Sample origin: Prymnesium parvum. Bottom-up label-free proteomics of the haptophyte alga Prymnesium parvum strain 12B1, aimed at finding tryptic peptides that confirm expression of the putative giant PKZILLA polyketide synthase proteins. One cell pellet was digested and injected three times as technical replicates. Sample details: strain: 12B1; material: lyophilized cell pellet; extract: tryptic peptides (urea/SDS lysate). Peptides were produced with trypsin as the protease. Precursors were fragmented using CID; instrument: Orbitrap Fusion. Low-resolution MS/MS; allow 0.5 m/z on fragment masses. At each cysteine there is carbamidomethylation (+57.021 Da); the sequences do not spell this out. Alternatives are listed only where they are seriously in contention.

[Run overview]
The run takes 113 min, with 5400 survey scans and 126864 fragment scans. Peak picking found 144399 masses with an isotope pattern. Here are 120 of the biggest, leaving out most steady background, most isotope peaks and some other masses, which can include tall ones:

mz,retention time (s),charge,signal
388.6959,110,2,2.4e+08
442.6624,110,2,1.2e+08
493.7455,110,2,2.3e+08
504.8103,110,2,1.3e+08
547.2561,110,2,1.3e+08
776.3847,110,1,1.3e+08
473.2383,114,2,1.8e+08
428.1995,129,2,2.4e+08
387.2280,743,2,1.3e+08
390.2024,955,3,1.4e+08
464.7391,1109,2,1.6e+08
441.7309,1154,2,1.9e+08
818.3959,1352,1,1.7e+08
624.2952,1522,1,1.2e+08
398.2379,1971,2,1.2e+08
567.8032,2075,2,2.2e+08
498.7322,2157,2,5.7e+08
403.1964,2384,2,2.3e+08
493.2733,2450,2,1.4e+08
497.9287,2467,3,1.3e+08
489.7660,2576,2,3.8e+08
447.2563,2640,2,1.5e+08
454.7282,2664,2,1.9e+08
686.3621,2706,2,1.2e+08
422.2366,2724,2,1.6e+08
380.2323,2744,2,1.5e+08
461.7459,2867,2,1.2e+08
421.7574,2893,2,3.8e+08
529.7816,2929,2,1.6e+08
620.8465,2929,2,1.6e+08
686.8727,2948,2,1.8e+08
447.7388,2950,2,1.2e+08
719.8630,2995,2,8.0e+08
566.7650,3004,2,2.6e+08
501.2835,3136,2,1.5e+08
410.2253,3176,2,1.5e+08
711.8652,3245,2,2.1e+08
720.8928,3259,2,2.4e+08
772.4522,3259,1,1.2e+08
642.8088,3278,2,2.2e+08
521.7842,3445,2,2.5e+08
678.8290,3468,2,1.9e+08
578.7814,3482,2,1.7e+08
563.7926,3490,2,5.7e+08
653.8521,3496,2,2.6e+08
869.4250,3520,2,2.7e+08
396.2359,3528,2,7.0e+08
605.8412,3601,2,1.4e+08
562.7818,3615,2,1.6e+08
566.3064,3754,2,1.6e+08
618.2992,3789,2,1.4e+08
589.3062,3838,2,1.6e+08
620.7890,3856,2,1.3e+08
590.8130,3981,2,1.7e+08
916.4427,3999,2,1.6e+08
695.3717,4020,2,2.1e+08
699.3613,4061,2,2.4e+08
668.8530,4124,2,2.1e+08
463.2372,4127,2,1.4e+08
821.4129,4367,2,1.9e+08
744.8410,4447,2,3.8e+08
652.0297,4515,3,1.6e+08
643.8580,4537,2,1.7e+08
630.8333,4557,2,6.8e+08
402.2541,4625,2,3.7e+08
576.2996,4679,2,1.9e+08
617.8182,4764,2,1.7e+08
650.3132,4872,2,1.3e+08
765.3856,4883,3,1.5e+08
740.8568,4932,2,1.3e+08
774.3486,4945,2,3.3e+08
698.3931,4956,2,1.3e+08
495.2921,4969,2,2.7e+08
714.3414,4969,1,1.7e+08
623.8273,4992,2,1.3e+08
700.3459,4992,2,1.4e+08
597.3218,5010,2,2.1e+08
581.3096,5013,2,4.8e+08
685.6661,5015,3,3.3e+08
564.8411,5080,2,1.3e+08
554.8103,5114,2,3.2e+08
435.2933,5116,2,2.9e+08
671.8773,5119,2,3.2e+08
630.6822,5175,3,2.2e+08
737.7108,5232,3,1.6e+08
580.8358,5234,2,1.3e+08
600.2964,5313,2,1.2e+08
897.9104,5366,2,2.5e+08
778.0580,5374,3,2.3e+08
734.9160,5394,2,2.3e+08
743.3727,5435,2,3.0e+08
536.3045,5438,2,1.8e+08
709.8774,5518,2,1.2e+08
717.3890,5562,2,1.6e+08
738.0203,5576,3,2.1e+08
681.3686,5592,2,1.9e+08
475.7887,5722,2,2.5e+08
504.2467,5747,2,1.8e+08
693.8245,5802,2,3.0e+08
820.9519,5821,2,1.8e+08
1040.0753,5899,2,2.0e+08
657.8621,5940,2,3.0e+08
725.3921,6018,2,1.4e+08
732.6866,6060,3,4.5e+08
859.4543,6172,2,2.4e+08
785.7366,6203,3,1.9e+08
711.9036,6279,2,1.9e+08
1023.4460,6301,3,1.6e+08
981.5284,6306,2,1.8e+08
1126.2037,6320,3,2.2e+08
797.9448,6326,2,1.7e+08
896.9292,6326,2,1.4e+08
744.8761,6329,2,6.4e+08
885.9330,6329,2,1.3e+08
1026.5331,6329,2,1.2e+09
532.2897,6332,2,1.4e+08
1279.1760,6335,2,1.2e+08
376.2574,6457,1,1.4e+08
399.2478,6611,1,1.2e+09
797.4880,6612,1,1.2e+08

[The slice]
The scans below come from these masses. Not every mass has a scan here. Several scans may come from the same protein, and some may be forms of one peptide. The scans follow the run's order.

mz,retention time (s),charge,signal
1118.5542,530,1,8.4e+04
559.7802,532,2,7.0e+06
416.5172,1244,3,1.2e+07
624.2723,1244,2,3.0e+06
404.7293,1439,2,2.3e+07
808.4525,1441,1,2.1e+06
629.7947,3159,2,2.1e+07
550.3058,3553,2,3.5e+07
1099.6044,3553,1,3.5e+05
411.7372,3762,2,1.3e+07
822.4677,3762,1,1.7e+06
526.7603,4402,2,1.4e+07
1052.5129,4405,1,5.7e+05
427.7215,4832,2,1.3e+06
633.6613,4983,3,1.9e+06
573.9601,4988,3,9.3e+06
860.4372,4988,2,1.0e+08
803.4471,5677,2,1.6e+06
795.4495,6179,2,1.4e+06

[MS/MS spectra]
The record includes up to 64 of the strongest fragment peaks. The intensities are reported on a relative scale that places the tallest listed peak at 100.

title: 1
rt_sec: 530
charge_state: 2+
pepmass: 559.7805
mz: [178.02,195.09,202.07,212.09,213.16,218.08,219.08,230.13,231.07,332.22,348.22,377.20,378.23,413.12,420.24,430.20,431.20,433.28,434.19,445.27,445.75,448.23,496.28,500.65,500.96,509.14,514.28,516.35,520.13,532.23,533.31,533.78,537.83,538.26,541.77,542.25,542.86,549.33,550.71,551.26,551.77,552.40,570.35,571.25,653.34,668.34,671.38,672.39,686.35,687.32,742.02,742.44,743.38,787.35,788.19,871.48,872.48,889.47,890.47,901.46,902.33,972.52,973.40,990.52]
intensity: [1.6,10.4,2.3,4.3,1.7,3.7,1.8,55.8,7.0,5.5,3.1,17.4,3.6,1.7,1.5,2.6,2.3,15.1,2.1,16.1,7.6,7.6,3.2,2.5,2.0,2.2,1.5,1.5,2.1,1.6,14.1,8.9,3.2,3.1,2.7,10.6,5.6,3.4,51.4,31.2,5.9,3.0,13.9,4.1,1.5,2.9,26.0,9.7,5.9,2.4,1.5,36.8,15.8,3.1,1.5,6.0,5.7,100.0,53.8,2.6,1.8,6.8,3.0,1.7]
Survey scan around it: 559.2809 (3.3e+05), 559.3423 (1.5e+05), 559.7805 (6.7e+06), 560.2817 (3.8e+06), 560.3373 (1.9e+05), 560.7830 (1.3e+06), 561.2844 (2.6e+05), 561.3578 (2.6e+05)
Peaks accounted for: {"202.07": "a(2)", "212.09": "b(2)-H2O", "218.08": "y(2)", "230.13": "b(2)", "332.22": "y(3)", "377.20": "b(3)", "378.23": "b(3) isotope", "430.20": "b(4)-H2O", "433.28": "y(4)", "434.19": "y(4) isotope", "445.27": "y(8)^2", "448.23": "b(4)", "532.23": "b(5)-NH3", "549.33": "b(5)", "550.71": "precursor-H2O^2", "570.35": "y(5)", "571.25": "y(5) isotope", "653.34": "y(6)-H2O", "668.34": "b(6)-H2O", "671.38": "y(6)", "672.39": "y(6) isotope", "686.35": "b(6)", "687.32": "b(6) isotope", "742.44": "y(7)", "743.38": "y(7) isotope", "787.35": "b(7)", "788.19": "b(7) isotope", "871.48": "y(8)-H2O", "889.47": "y(8)", "890.47": "y(8) isotope", "901.46": "b(8)", "902.33": "b(8) isotope", "972.52": "b(9)", "973.40": "b(9) isotope"}
First choice: TQFATHTNAK [confident, 99%]
Source protein: H(+)-exporting diphosphatase (AB1Y20_003728, A0AB34J831)

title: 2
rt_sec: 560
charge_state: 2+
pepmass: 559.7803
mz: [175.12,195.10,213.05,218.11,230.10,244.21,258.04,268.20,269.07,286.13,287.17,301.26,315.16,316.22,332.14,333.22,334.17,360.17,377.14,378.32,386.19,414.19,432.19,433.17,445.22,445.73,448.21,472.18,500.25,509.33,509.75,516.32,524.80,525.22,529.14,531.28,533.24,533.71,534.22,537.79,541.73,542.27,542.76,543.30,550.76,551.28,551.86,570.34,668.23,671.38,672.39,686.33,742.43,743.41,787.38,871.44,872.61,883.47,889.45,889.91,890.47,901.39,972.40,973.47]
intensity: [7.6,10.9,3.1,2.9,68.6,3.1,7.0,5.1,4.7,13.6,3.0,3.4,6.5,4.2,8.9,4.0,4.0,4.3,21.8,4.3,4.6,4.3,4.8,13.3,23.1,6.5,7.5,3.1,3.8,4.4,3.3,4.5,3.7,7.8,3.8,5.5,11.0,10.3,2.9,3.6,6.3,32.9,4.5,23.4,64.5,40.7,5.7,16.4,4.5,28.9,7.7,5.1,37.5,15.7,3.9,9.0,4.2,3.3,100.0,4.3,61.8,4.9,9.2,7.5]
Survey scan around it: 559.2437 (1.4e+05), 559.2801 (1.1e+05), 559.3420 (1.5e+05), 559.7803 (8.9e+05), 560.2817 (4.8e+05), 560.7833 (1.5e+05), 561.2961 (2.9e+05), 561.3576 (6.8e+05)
The same precursor as scan 1. Recurring here: scan 1's y(2), y(3), y(4), y(5), y(6), y(7), y(8) and y(8)^2.
Peaks accounted for: {"213.05": "b(2)-NH3", "218.11": "y(2)", "230.10": "b(2)", "286.13": "y(5)^2", "315.16": "y(3)-NH3", "332.14": "y(3)", "360.17": "b(3)-NH3", "377.14": "b(3)", "378.32": "b(3) isotope", "433.17": "y(4)", "445.22": "y(8)^2", "448.21": "b(4)", "509.33": "y(9)^2", "531.28": "b(5)-H2O", "550.76": "precursor-H2O^2", "570.34": "y(5)", "668.23": "b(6)-H2O", "671.38": "y(6)", "672.39": "y(6) isotope", "686.33": "b(6)", "742.43": "y(7)", "743.41": "y(7) isotope", "787.38": "b(7)", "871.44": "y(8)-H2O", "872.61": "y(8)-H2O isotope", "883.47": "b(8)-H2O", "889.45": "y(8)", "901.39": "b(8)", "972.40": "b(9)"}
First choice: TQFATHTNAK [confident, 99%]
Source protein: H(+)-exporting diphosphatase (AB1Y20_003728, A0AB34J831)

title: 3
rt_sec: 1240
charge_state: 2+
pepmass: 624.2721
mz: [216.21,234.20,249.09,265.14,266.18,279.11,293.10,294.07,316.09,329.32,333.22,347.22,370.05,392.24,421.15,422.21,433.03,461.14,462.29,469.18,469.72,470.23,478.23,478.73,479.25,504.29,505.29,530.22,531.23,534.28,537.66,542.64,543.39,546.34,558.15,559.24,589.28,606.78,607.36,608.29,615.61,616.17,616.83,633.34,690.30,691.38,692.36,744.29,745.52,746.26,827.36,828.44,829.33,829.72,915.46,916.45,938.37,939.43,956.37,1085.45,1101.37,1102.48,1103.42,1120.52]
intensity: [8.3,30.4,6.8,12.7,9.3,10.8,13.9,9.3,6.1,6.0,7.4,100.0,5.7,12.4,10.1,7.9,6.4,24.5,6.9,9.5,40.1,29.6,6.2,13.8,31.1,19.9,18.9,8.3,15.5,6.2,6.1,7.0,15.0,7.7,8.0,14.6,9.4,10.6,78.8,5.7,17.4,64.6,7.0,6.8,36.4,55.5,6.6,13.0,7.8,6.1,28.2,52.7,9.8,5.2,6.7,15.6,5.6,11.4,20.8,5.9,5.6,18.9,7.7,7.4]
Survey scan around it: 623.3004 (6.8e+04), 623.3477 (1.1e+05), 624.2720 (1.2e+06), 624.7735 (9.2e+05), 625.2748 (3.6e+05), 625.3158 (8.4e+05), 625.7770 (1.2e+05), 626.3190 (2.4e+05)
Peaks accounted for: {"265.14": "a(2)", "293.10": "b(2)", "316.09": "y(2)-NH3", "333.22": "y(2)", "421.15": "b(3)", "469.18": "y(8)-H2O^2", "478.23": "y(8)^2", "504.29": "y(4)", "530.22": "a(4)", "558.15": "b(4)", "633.34": "y(5)", "690.30": "y(6)", "744.29": "b(6)", "827.36": "y(7)", "915.46": "b(8)", "938.37": "y(8)-NH3", "1101.37": "b(9)"}
First choice: YEQHGEGNWK [confident, 99%]
Source protein: H(+)-exporting diphosphatase (AB1Y20_003728, A0AB34J831)

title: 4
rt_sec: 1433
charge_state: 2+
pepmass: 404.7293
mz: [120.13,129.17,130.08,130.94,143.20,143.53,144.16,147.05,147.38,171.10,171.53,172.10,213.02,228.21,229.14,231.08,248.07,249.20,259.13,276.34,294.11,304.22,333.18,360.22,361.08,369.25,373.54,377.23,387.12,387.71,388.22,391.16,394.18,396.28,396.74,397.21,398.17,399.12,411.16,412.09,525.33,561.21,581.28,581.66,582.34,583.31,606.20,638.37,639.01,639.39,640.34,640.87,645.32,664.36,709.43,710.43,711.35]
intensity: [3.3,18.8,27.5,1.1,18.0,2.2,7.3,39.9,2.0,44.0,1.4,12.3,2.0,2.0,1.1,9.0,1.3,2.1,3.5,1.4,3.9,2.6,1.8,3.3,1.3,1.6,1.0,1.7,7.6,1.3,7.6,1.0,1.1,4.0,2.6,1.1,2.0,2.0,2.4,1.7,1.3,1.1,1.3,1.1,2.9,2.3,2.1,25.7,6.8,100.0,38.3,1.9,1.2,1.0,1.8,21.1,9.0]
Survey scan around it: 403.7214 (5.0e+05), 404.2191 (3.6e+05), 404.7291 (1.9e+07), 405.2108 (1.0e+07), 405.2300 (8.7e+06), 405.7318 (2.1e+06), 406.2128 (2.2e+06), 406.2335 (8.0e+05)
Peaks accounted for: {"129.17": "y(1)-H2O", "130.08": "y(1)-NH3", "143.20": "a(2)", "147.05": "y(1)", "171.10": "b(2)", "228.21": "b(3)", "231.08": "y(2)-NH3", "411.16": "y(3)", "638.37": "y(6)"}
First choice: VAGGIYTK [confident, 99%]
Source protein: H(+)-exporting diphosphatase (AB1Y20_003728, A0AB34J831)

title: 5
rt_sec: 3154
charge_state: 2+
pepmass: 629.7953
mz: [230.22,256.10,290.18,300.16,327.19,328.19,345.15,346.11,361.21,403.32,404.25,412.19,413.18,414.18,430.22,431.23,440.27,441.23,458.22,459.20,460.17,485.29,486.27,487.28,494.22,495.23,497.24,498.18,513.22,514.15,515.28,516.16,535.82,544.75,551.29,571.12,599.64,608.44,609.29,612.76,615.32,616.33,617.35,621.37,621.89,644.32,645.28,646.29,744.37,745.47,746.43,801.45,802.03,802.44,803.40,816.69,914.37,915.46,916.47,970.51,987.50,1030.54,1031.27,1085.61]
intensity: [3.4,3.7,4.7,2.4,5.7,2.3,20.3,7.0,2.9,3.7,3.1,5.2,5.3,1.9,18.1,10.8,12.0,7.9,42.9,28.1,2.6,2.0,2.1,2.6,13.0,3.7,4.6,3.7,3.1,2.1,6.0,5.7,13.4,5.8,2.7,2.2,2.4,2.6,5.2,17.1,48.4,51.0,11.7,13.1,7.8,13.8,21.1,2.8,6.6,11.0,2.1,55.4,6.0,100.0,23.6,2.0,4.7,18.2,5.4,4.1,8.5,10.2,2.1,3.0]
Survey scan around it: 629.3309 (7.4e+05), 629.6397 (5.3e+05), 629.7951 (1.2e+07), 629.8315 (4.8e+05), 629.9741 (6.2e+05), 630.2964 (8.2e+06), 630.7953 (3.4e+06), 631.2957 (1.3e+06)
Peaks accounted for: {"230.22": "b(3)", "290.18": "y(2)", "327.19": "b(4)-H2O", "345.15": "b(4)", "403.32": "y(3)", "430.22": "a(5)", "440.27": "b(5)-H2O", "458.22": "b(5)", "487.28": "a(6)", "497.24": "b(6)-H2O", "515.28": "b(6)", "615.32": "y(5)", "616.33": "a(7)", "644.32": "b(7)", "744.37": "y(6)", "801.45": "y(7)", "914.37": "y(8)"}
First choice: TGADIGEPDIDR [confident, 99%]
Source protein: H(+)-exporting diphosphatase (AB1Y20_003728, A0AB34J831)

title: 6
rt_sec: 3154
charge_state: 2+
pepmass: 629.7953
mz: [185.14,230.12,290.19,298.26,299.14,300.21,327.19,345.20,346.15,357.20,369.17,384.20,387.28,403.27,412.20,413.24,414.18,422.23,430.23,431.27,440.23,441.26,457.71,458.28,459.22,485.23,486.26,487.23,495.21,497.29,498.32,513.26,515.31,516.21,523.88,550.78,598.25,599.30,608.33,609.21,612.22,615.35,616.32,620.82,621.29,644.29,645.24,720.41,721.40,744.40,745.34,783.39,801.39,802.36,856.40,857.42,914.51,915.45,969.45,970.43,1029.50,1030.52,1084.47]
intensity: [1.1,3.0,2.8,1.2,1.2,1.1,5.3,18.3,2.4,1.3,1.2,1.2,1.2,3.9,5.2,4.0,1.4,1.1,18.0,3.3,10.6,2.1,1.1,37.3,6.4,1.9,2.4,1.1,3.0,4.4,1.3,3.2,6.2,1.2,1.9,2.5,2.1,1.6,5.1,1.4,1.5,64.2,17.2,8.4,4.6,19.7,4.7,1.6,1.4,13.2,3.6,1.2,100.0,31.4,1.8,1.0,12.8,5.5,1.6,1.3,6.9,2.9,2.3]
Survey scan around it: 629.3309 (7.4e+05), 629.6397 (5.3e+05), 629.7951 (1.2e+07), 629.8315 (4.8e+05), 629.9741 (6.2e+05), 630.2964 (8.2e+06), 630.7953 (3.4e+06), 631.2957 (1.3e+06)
Same precursor as scan 5 and at about the same time. Shared peaks include scan 5's b(6), b(7), y(2), y(3), y(5), y(6), y(7) and y(8).
Peaks accounted for: {"230.12": "b(3)", "290.19": "y(2)", "327.19": "b(4)-H2O", "345.20": "b(4)", "403.27": "y(3)", "430.23": "a(5)", "440.23": "b(5)-H2O", "458.28": "b(5)", "459.22": "b(5) isotope", "497.29": "b(6)-H2O", "498.32": "b(6)-H2O isotope", "515.31": "b(6)", "516.21": "b(6) isotope", "550.78": "y(10)^2", "598.25": "y(5)-NH3", "615.35": "y(5)", "616.32": "y(5) isotope", "620.82": "precursor-H2O^2", "644.29": "b(7)", "645.24": "b(7) isotope", "744.40": "y(6)", "745.34": "y(6) isotope", "801.39": "y(7)", "802.36": "y(7) isotope", "856.40": "b(9)", "857.42": "b(9) isotope", "914.51": "y(8)", "915.45": "y(8) isotope", "969.45": "b(10)", "1029.50": "y(9)", "1030.52": "y(9) isotope", "1084.47": "b(11)"}
First choice: TGADIGEPDIDR [confident, 99%]
Source protein: H(+)-exporting diphosphatase (AB1Y20_003728, A0AB34J831)

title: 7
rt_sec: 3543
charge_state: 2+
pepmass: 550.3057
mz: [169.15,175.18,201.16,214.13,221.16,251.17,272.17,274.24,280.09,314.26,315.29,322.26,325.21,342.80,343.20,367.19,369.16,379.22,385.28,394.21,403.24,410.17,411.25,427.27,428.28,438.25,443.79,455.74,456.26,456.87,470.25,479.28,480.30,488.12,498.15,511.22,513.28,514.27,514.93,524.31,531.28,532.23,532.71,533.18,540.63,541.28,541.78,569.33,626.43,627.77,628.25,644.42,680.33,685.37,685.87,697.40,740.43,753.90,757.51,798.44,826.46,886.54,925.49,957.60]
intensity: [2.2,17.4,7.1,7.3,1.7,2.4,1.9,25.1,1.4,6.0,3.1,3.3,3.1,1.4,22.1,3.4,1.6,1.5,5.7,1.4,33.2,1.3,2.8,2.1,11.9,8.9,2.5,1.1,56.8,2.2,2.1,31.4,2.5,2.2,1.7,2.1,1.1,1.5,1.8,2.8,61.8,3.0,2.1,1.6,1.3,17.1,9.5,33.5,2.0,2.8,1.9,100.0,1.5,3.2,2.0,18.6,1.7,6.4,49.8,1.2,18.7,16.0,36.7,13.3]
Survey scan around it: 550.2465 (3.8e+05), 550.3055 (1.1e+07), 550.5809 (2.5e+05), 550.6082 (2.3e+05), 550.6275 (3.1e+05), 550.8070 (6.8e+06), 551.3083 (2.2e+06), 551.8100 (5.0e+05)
Peaks accounted for: {"175.18": "y(1)", "214.13": "b(3)", "274.24": "y(2)", "325.21": "b(4)-H2O", "343.20": "b(4)", "385.28": "y(3)-H2O", "403.24": "y(3)", "428.28": "a(5)", "438.25": "b(5)-H2O", "443.79": "y(7)^2", "456.26": "b(5)", "479.28": "y(8)^2", "531.28": "y(4)", "532.23": "y(4) isotope", "541.28": "precursor-H2O^2", "569.33": "b(6)", "626.43": "y(5)-H2O", "644.42": "y(5)", "697.40": "b(7)", "757.51": "y(6)", "826.46": "b(8)", "886.54": "y(7)", "925.49": "b(9)", "957.60": "y(8)"}
First choice: AAAEIIQEVR [confident, 99%]
Source protein: H(+)-exporting diphosphatase (AB1Y20_003728, A0AB34J831)

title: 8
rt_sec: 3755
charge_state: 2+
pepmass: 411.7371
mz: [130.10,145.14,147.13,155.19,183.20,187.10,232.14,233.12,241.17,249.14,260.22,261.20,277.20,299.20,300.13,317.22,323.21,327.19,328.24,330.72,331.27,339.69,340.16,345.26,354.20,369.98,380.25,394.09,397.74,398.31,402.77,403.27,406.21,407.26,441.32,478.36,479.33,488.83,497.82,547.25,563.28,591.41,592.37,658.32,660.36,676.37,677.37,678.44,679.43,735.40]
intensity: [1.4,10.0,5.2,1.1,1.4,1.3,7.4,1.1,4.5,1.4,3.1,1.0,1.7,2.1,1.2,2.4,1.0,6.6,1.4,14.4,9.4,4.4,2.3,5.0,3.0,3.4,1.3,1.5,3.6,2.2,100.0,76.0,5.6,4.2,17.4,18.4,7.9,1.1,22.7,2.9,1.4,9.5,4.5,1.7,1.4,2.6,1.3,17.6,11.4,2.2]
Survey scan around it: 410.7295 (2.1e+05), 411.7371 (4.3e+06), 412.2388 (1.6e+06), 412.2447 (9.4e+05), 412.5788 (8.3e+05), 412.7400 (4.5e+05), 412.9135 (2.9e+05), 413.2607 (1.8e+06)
Peaks accounted for: {"145.14": "b(2)", "147.13": "y(1)", "232.14": "b(3)", "260.22": "y(2)", "317.22": "a(4)", "327.19": "b(4)-H2O", "330.72": "y(6)-H2O^2", "339.69": "y(6)^2", "345.26": "b(4)", "398.31": "b(5)-H2O", "402.77": "precursor-H2O^2", "407.26": "y(3)", "478.36": "y(4)", "479.33": "y(4) isotope", "563.28": "b(6)", "591.41": "y(5)", "592.37": "y(5) isotope", "676.37": "b(7)", "677.37": "b(7) isotope", "678.44": "y(6)", "735.40": "y(7)"}
First choice: SGSIAFLK [confident, 99%]
Source protein: H(+)-exporting diphosphatase (AB1Y20_003728, A0AB34J831)

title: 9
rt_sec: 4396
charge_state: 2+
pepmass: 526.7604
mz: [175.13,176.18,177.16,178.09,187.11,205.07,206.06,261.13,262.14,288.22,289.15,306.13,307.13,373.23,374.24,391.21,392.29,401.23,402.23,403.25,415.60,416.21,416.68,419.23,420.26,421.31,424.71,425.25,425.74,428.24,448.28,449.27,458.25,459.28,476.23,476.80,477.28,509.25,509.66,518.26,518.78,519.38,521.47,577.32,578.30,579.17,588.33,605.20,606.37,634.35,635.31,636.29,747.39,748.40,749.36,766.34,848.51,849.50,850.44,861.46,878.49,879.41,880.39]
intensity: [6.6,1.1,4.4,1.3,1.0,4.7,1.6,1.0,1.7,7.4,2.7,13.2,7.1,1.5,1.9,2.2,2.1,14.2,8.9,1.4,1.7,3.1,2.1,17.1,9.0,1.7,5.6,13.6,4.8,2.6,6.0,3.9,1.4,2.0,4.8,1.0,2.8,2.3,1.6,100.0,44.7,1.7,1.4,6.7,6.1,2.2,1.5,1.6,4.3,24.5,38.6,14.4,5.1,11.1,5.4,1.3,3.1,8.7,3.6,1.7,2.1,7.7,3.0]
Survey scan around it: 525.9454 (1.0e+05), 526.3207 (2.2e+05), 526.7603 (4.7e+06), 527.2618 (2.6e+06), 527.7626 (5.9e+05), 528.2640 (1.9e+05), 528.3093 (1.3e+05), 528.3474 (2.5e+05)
Peaks accounted for: {"175.13": "y(1)", "177.16": "a(2)", "205.07": "b(2)", "306.13": "b(3)", "391.21": "a(4)", "401.23": "b(4)-H2O", "419.23": "b(4)", "424.71": "y(7)^2", "448.28": "y(3)", "476.23": "b(5)", "634.35": "y(5)", "848.51": "y(7)", "878.49": "b(8)"}
First choice: GFTLGECIR [confident, 99%]
Source protein: H(+)-exporting diphosphatase (AB1Y20_003728, A0AB34J831)

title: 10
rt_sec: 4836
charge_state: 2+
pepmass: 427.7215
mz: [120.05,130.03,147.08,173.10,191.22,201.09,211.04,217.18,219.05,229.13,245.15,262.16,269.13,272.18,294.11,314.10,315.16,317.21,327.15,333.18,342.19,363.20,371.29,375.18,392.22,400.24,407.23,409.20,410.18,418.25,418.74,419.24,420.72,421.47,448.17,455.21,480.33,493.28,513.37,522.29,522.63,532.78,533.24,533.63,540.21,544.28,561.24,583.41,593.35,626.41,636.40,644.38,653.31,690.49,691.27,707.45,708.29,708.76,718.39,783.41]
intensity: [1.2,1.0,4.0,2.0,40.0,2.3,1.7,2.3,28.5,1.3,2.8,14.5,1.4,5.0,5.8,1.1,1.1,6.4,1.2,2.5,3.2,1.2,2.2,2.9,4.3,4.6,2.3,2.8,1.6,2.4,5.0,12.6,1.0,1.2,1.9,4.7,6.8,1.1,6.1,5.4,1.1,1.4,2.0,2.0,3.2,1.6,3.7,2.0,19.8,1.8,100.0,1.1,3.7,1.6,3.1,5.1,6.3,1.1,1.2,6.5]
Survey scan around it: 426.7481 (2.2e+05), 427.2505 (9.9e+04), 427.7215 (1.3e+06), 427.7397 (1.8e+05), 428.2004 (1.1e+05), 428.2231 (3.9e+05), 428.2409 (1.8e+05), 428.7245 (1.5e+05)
Peaks accounted for: {"147.08": "y(1)", "191.22": "a(2)", "201.09": "b(2)-H2O", "219.05": "b(2)", "294.11": "y(2)", "333.18": "b(3)", "392.22": "y(6)^2", "407.23": "y(3)", "418.74": "precursor-H2O^2", "522.29": "y(4)", "561.24": "b(5)", "636.40": "y(5)", "691.27": "b(6)-NH3", "708.29": "b(6)", "783.41": "y(6)"}
First choice: AFNDLFK [confident, 99%]
Source protein: Uncharacterized protein (AB1Y20_000742, A0AB34KAZ2)

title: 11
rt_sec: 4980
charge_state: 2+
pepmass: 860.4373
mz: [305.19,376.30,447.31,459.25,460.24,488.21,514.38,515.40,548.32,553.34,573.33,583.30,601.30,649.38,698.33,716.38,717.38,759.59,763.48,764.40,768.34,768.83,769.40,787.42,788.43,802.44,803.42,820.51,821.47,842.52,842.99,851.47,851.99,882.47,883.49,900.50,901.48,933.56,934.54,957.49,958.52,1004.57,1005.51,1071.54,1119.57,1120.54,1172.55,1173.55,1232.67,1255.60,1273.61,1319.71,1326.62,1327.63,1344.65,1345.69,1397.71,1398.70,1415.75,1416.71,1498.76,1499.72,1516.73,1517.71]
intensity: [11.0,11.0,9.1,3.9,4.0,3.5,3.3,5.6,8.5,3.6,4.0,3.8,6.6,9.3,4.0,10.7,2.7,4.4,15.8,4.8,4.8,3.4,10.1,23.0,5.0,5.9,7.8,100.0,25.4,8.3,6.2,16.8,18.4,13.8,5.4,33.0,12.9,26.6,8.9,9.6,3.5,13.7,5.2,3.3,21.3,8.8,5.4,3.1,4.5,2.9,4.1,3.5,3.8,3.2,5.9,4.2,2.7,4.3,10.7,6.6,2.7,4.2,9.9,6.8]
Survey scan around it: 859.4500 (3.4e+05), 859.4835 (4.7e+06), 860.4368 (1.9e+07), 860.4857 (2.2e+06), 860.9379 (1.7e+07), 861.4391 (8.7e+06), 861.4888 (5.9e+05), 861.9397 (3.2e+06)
Peaks accounted for: {"305.19": "y(3)", "376.30": "y(4)", "447.31": "y(5)", "460.24": "a(5)", "488.21": "b(5)", "548.32": "y(6)", "573.33": "a(6)", "583.30": "b(6)-H2O", "601.30": "b(6)", "649.38": "y(7)", "698.33": "b(7)-H2O", "716.38": "b(7)", "717.38": "b(7) isotope", "763.48": "y(8)", "764.40": "y(8) isotope", "768.34": "y(16)^2", "769.40": "b(8)-H2O", "787.42": "b(8)", "788.43": "b(8) isotope", "802.44": "y(9)-H2O", "803.42": "y(9)-NH3", "820.51": "y(9)", "821.47": "y(9) isotope", "851.47": "precursor-H2O^2", "882.47": "b(9)-H2O", "900.50": "b(9)", "901.48": "b(9) isotope", "933.56": "y(10)", "934.54": "y(10) isotope", "957.49": "b(10)", "958.52": "b(10) isotope", "1004.57": "y(11)", "1005.51": "y(11) isotope", "1071.54": "b(11)", "1119.57": "y(12)", "1120.54": "y(12) isotope", "1172.55": "b(12)", "1173.55": "b(12) isotope", "1232.67": "y(13)", "1255.60": "b(13)-H2O", "1273.61": "b(13)", "1319.71": "y(14)", "1326.62": "b(14)-H2O", "1344.65": "b(14)", "1345.69": "b(14) isotope", "1397.71": "b(15)-H2O", "1398.70": "b(15)-NH3", "1415.75": "b(15)", "1498.76": "b(16)-H2O", "1499.72": "b(16)-NH3", "1516.73": "b(16)"}
First choice: AITDSLDALGNTTAATGK [confident, 99%]
Source protein: H(+)-exporting diphosphatase (AB1Y20_003728, A0AB34J831)

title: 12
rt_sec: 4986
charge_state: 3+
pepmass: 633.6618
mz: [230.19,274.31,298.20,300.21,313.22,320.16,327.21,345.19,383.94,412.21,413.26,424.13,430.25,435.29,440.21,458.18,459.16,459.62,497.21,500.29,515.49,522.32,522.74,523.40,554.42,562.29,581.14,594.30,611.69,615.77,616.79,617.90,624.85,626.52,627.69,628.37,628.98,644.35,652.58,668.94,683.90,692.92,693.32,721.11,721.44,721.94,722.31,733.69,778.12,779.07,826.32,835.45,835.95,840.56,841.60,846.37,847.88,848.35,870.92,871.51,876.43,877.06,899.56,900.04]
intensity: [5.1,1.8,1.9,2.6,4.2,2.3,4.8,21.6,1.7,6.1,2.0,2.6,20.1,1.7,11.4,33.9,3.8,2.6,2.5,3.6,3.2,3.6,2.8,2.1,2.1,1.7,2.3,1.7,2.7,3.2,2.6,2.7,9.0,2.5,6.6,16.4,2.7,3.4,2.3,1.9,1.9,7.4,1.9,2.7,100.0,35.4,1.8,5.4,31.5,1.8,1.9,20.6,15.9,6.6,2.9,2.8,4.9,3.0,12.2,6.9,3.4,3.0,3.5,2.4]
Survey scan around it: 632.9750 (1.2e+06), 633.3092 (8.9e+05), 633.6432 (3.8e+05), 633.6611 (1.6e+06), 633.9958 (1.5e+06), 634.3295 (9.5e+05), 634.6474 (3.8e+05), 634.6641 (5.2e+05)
Relative to scan 5, this peptide measures about 640.39 Da heavier. The peaks in common include scan 5's b(4), b(5) and b(7).
Peaks accounted for: {"345.19": "b(4)", "430.25": "a(5)", "440.21": "b(5)-H2O", "458.18": "b(5)", "497.21": "b(6)-H2O", "522.32": "y(9)^2", "628.37": "y(11)^2", "644.35": "b(7)", "692.92": "y(12)^2", "721.44": "y(13)^2", "778.12": "y(14)^2", "835.45": "y(15)^2", "870.92": "y(16)^2", "877.06": "b(17)^2", "899.56": "y(17)^2"}
First choice: TGADIGEPDIDRLSAQIK [confident, 99%]
Source protein: H(+)-exporting diphosphatase (AB1Y20_003728, A0AB34J831)

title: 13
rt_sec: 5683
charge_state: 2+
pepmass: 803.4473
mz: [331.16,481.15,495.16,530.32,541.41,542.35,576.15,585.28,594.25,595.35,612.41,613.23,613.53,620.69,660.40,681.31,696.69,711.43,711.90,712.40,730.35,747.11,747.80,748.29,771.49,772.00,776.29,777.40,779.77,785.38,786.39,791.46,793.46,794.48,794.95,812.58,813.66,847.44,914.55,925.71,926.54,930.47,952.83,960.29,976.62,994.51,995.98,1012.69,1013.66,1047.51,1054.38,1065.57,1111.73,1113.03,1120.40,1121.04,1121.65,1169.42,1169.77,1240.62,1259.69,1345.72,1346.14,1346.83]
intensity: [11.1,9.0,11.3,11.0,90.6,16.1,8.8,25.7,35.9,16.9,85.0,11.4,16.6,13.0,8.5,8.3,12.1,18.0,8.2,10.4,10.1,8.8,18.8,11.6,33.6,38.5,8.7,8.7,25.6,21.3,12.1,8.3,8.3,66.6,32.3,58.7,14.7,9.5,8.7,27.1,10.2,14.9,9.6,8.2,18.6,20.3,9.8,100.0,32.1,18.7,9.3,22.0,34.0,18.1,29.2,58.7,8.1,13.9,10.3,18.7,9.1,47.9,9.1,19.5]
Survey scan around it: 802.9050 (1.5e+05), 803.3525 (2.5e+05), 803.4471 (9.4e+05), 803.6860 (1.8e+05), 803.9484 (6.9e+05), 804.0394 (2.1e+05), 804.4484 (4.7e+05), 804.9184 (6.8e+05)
Peaks accounted for: {"331.16": "y(3) or b(3)-NH3", "495.16": "b(4)", "541.41": "y(5)", "542.35": "y(5) isotope", "594.25": "b(5)", "595.35": "b(5) isotope", "612.41": "y(6)", "613.23": "y(6) isotope", "681.31": "b(6)", "711.43": "y(7)", "747.11": "y(14)^2", "794.48": "precursor-H2O^2", "812.58": "y(8)", "813.66": "y(8) isotope", "925.71": "y(9)", "926.54": "y(9) isotope", "994.51": "b(9)", "1012.69": "y(10)", "1013.66": "y(10) isotope", "1047.51": "b(10)-H2O", "1065.57": "b(10)", "1111.73": "y(11)", "1345.72": "y(13)"}
First choice: LM(ox)SM(ox)VSLTVAPLLAK [confident, 99%]
Source protein: H(+)-exporting diphosphatase (AB1Y20_003728, A0AB34J831)

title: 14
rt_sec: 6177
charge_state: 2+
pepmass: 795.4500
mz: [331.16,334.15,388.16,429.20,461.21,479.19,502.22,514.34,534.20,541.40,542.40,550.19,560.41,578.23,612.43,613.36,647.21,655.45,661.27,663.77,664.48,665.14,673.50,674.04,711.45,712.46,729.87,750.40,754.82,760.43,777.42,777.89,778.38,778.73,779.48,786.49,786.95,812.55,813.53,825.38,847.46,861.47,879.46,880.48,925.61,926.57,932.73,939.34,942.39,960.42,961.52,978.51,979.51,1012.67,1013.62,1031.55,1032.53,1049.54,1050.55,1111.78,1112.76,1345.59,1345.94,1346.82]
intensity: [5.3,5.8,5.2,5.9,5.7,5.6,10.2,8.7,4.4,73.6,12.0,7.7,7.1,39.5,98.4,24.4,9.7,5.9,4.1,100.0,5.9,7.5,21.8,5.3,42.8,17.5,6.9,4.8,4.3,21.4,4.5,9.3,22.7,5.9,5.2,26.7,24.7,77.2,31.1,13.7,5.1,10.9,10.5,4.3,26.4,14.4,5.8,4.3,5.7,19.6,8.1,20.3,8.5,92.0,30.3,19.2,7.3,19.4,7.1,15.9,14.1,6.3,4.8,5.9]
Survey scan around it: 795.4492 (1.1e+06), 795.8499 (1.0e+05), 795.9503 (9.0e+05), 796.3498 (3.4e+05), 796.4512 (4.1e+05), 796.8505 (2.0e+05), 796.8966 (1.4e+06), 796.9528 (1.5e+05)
Against scan 13, this peptide measures about 15.99 Da lighter. Recurring here: scan 13's y(5), y(6), y(7), y(8), y(9), y(10) and y(11). Moved by the same mass: that scan's b(4) to 479.19, b(5) to 578.23, b(9) to 978.51, b(10) to 1049.54.
Peaks accounted for: {"331.16": "y(3)", "461.21": "b(4)-H2O", "479.19": "b(4)", "541.40": "y(5)", "542.40": "y(5) isotope", "550.19": "a(5)", "560.41": "b(5)-H2O", "578.23": "b(5)", "612.43": "y(6)", "613.36": "y(6) isotope", "647.21": "b(6)-H2O", "673.50": "y(13)^2", "711.45": "y(7)", "712.46": "y(7) isotope", "729.87": "y(14)-H2O^2", "750.40": "a(7)", "760.43": "b(7)-H2O", "778.38": "b(7)", "786.49": "precursor-H2O^2", "812.55": "y(8)", "813.53": "y(8) isotope", "861.47": "b(8)-H2O", "879.46": "b(8)", "880.48": "b(8) isotope", "925.61": "y(9)", "926.57": "y(9) isotope", "960.42": "b(9)-H2O", "961.52": "b(9)-H2O isotope", "978.51": "b(9)", "979.51": "b(9) isotope", "1012.67": "y(10)", "1013.62": "y(10) isotope", "1031.55": "b(10)-H2O", "1049.54": "b(10)", "1050.55": "b(10) isotope", "1111.78": "y(11)", "1112.76": "y(11) isotope"}
First choice: LMSM(ox)VSLTVAPLLAK [probable, 95%]
Source protein: H(+)-exporting diphosphatase (AB1Y20_003728, A0AB34J831)

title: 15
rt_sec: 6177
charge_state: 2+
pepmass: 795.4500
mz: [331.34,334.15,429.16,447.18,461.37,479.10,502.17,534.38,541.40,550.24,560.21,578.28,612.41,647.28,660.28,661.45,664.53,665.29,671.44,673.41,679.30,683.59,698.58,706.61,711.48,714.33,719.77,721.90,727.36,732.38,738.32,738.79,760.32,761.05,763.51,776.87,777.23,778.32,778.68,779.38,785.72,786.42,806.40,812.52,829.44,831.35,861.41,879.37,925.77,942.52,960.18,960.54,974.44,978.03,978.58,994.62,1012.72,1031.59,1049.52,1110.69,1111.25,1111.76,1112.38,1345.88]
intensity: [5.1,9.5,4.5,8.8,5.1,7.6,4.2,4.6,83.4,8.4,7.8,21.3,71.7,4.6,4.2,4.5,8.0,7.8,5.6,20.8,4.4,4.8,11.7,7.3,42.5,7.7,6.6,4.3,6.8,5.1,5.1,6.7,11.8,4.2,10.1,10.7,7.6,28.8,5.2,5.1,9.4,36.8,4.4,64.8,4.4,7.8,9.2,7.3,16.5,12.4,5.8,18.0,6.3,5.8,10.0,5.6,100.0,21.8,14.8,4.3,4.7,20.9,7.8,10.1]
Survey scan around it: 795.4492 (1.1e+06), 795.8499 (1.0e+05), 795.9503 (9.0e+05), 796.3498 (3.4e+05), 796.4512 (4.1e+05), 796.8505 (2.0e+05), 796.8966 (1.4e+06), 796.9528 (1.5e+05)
Same precursor as scan 14 and at about the same time. Recurring here: scan 14's y(5), y(6), y(7), y(8), y(9), y(10), y(11) and y(13)^2.
Peaks accounted for: {"331.34": "y(3)", "479.10": "b(4)", "541.40": "y(5)", "550.24": "a(5)", "560.21": "b(5)-H2O", "578.28": "b(5)", "612.41": "y(6)", "647.28": "b(6)-H2O", "665.29": "b(6)", "673.41": "y(13)^2", "711.48": "y(7)", "760.32": "b(7)-H2O", "778.32": "b(7)", "786.42": "precursor-H2O^2", "812.52": "y(8)", "861.41": "b(8)-H2O", "879.37": "b(8)", "925.77": "y(9)", "960.54": "b(9)-H2O", "978.58": "b(9)", "994.62": "y(10)-H2O", "1012.72": "y(10)", "1031.59": "b(10)-H2O", "1049.52": "b(10)", "1111.76": "y(11)", "1345.88": "y(13)"}
First choice: LMSM(ox)VSLTVAPLLAK [confident, 98%]
Source protein: H(+)-exporting diphosphatase (AB1Y20_003728, A0AB34J831)

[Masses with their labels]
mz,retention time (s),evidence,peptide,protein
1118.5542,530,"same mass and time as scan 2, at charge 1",TQFATHTNAK,H(+)-exporting diphosphatase (A0AB34J831)
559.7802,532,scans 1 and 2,TQFATHTNAK,H(+)-exporting diphosphatase (A0AB34J831)
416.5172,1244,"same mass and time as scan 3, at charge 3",YEQHGEGNWK,H(+)-exporting diphosphatase (A0AB34J831)
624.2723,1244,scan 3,YEQHGEGNWK,H(+)-exporting diphosphatase (A0AB34J831)
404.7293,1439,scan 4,VAGGIYTK,H(+)-exporting diphosphatase (A0AB34J831)
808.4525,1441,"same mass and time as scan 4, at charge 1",VAGGIYTK,H(+)-exporting diphosphatase (A0AB34J831)
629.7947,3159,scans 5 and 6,TGADIGEPDIDR,H(+)-exporting diphosphatase (A0AB34J831)
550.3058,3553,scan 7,AAAEIIQEVR,H(+)-exporting diphosphatase (A0AB34J831)
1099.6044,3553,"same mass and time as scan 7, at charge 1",AAAEIIQEVR,H(+)-exporting diphosphatase (A0AB34J831)
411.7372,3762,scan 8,SGSIAFLK,H(+)-exporting diphosphatase (A0AB34J831)
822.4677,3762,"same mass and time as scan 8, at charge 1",SGSIAFLK,H(+)-exporting diphosphatase (A0AB34J831)
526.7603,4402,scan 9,GFTLGECIR,H(+)-exporting diphosphatase (A0AB34J831)
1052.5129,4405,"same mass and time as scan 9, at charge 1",GFTLGECIR,H(+)-exporting diphosphatase (A0AB34J831)
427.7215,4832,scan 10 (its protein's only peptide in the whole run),AFNDLFK,Uncharacterized protein (A0AB34KAZ2) (rests on one peptide)
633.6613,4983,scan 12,TGADIGEPDIDRLSAQIK,H(+)-exporting diphosphatase (A0AB34J831)
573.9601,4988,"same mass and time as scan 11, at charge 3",AITDSLDALGNTTAATGK,H(+)-exporting diphosphatase (A0AB34J831)
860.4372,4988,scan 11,AITDSLDALGNTTAATGK,H(+)-exporting diphosphatase (A0AB34J831)
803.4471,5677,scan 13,LM(ox)SM(ox)VSLTVAPLLAK,H(+)-exporting diphosphatase (A0AB34J831)
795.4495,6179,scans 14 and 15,LMSM(ox)VSLTVAPLLAK,H(+)-exporting diphosphatase (A0AB34J831)

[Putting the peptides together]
- Scans 1, 2, 3, 4, 5, 6, 7, 8, 9, 11, 12, 13, 14 and 15: 10 peptides of H(+)-exporting diphosphatase (AB1Y20_003728, A0AB34J831). These scans cover residues 37-62, 201-208, 479-496, 559-587, 593-602 and 727-741 of its 797 residues.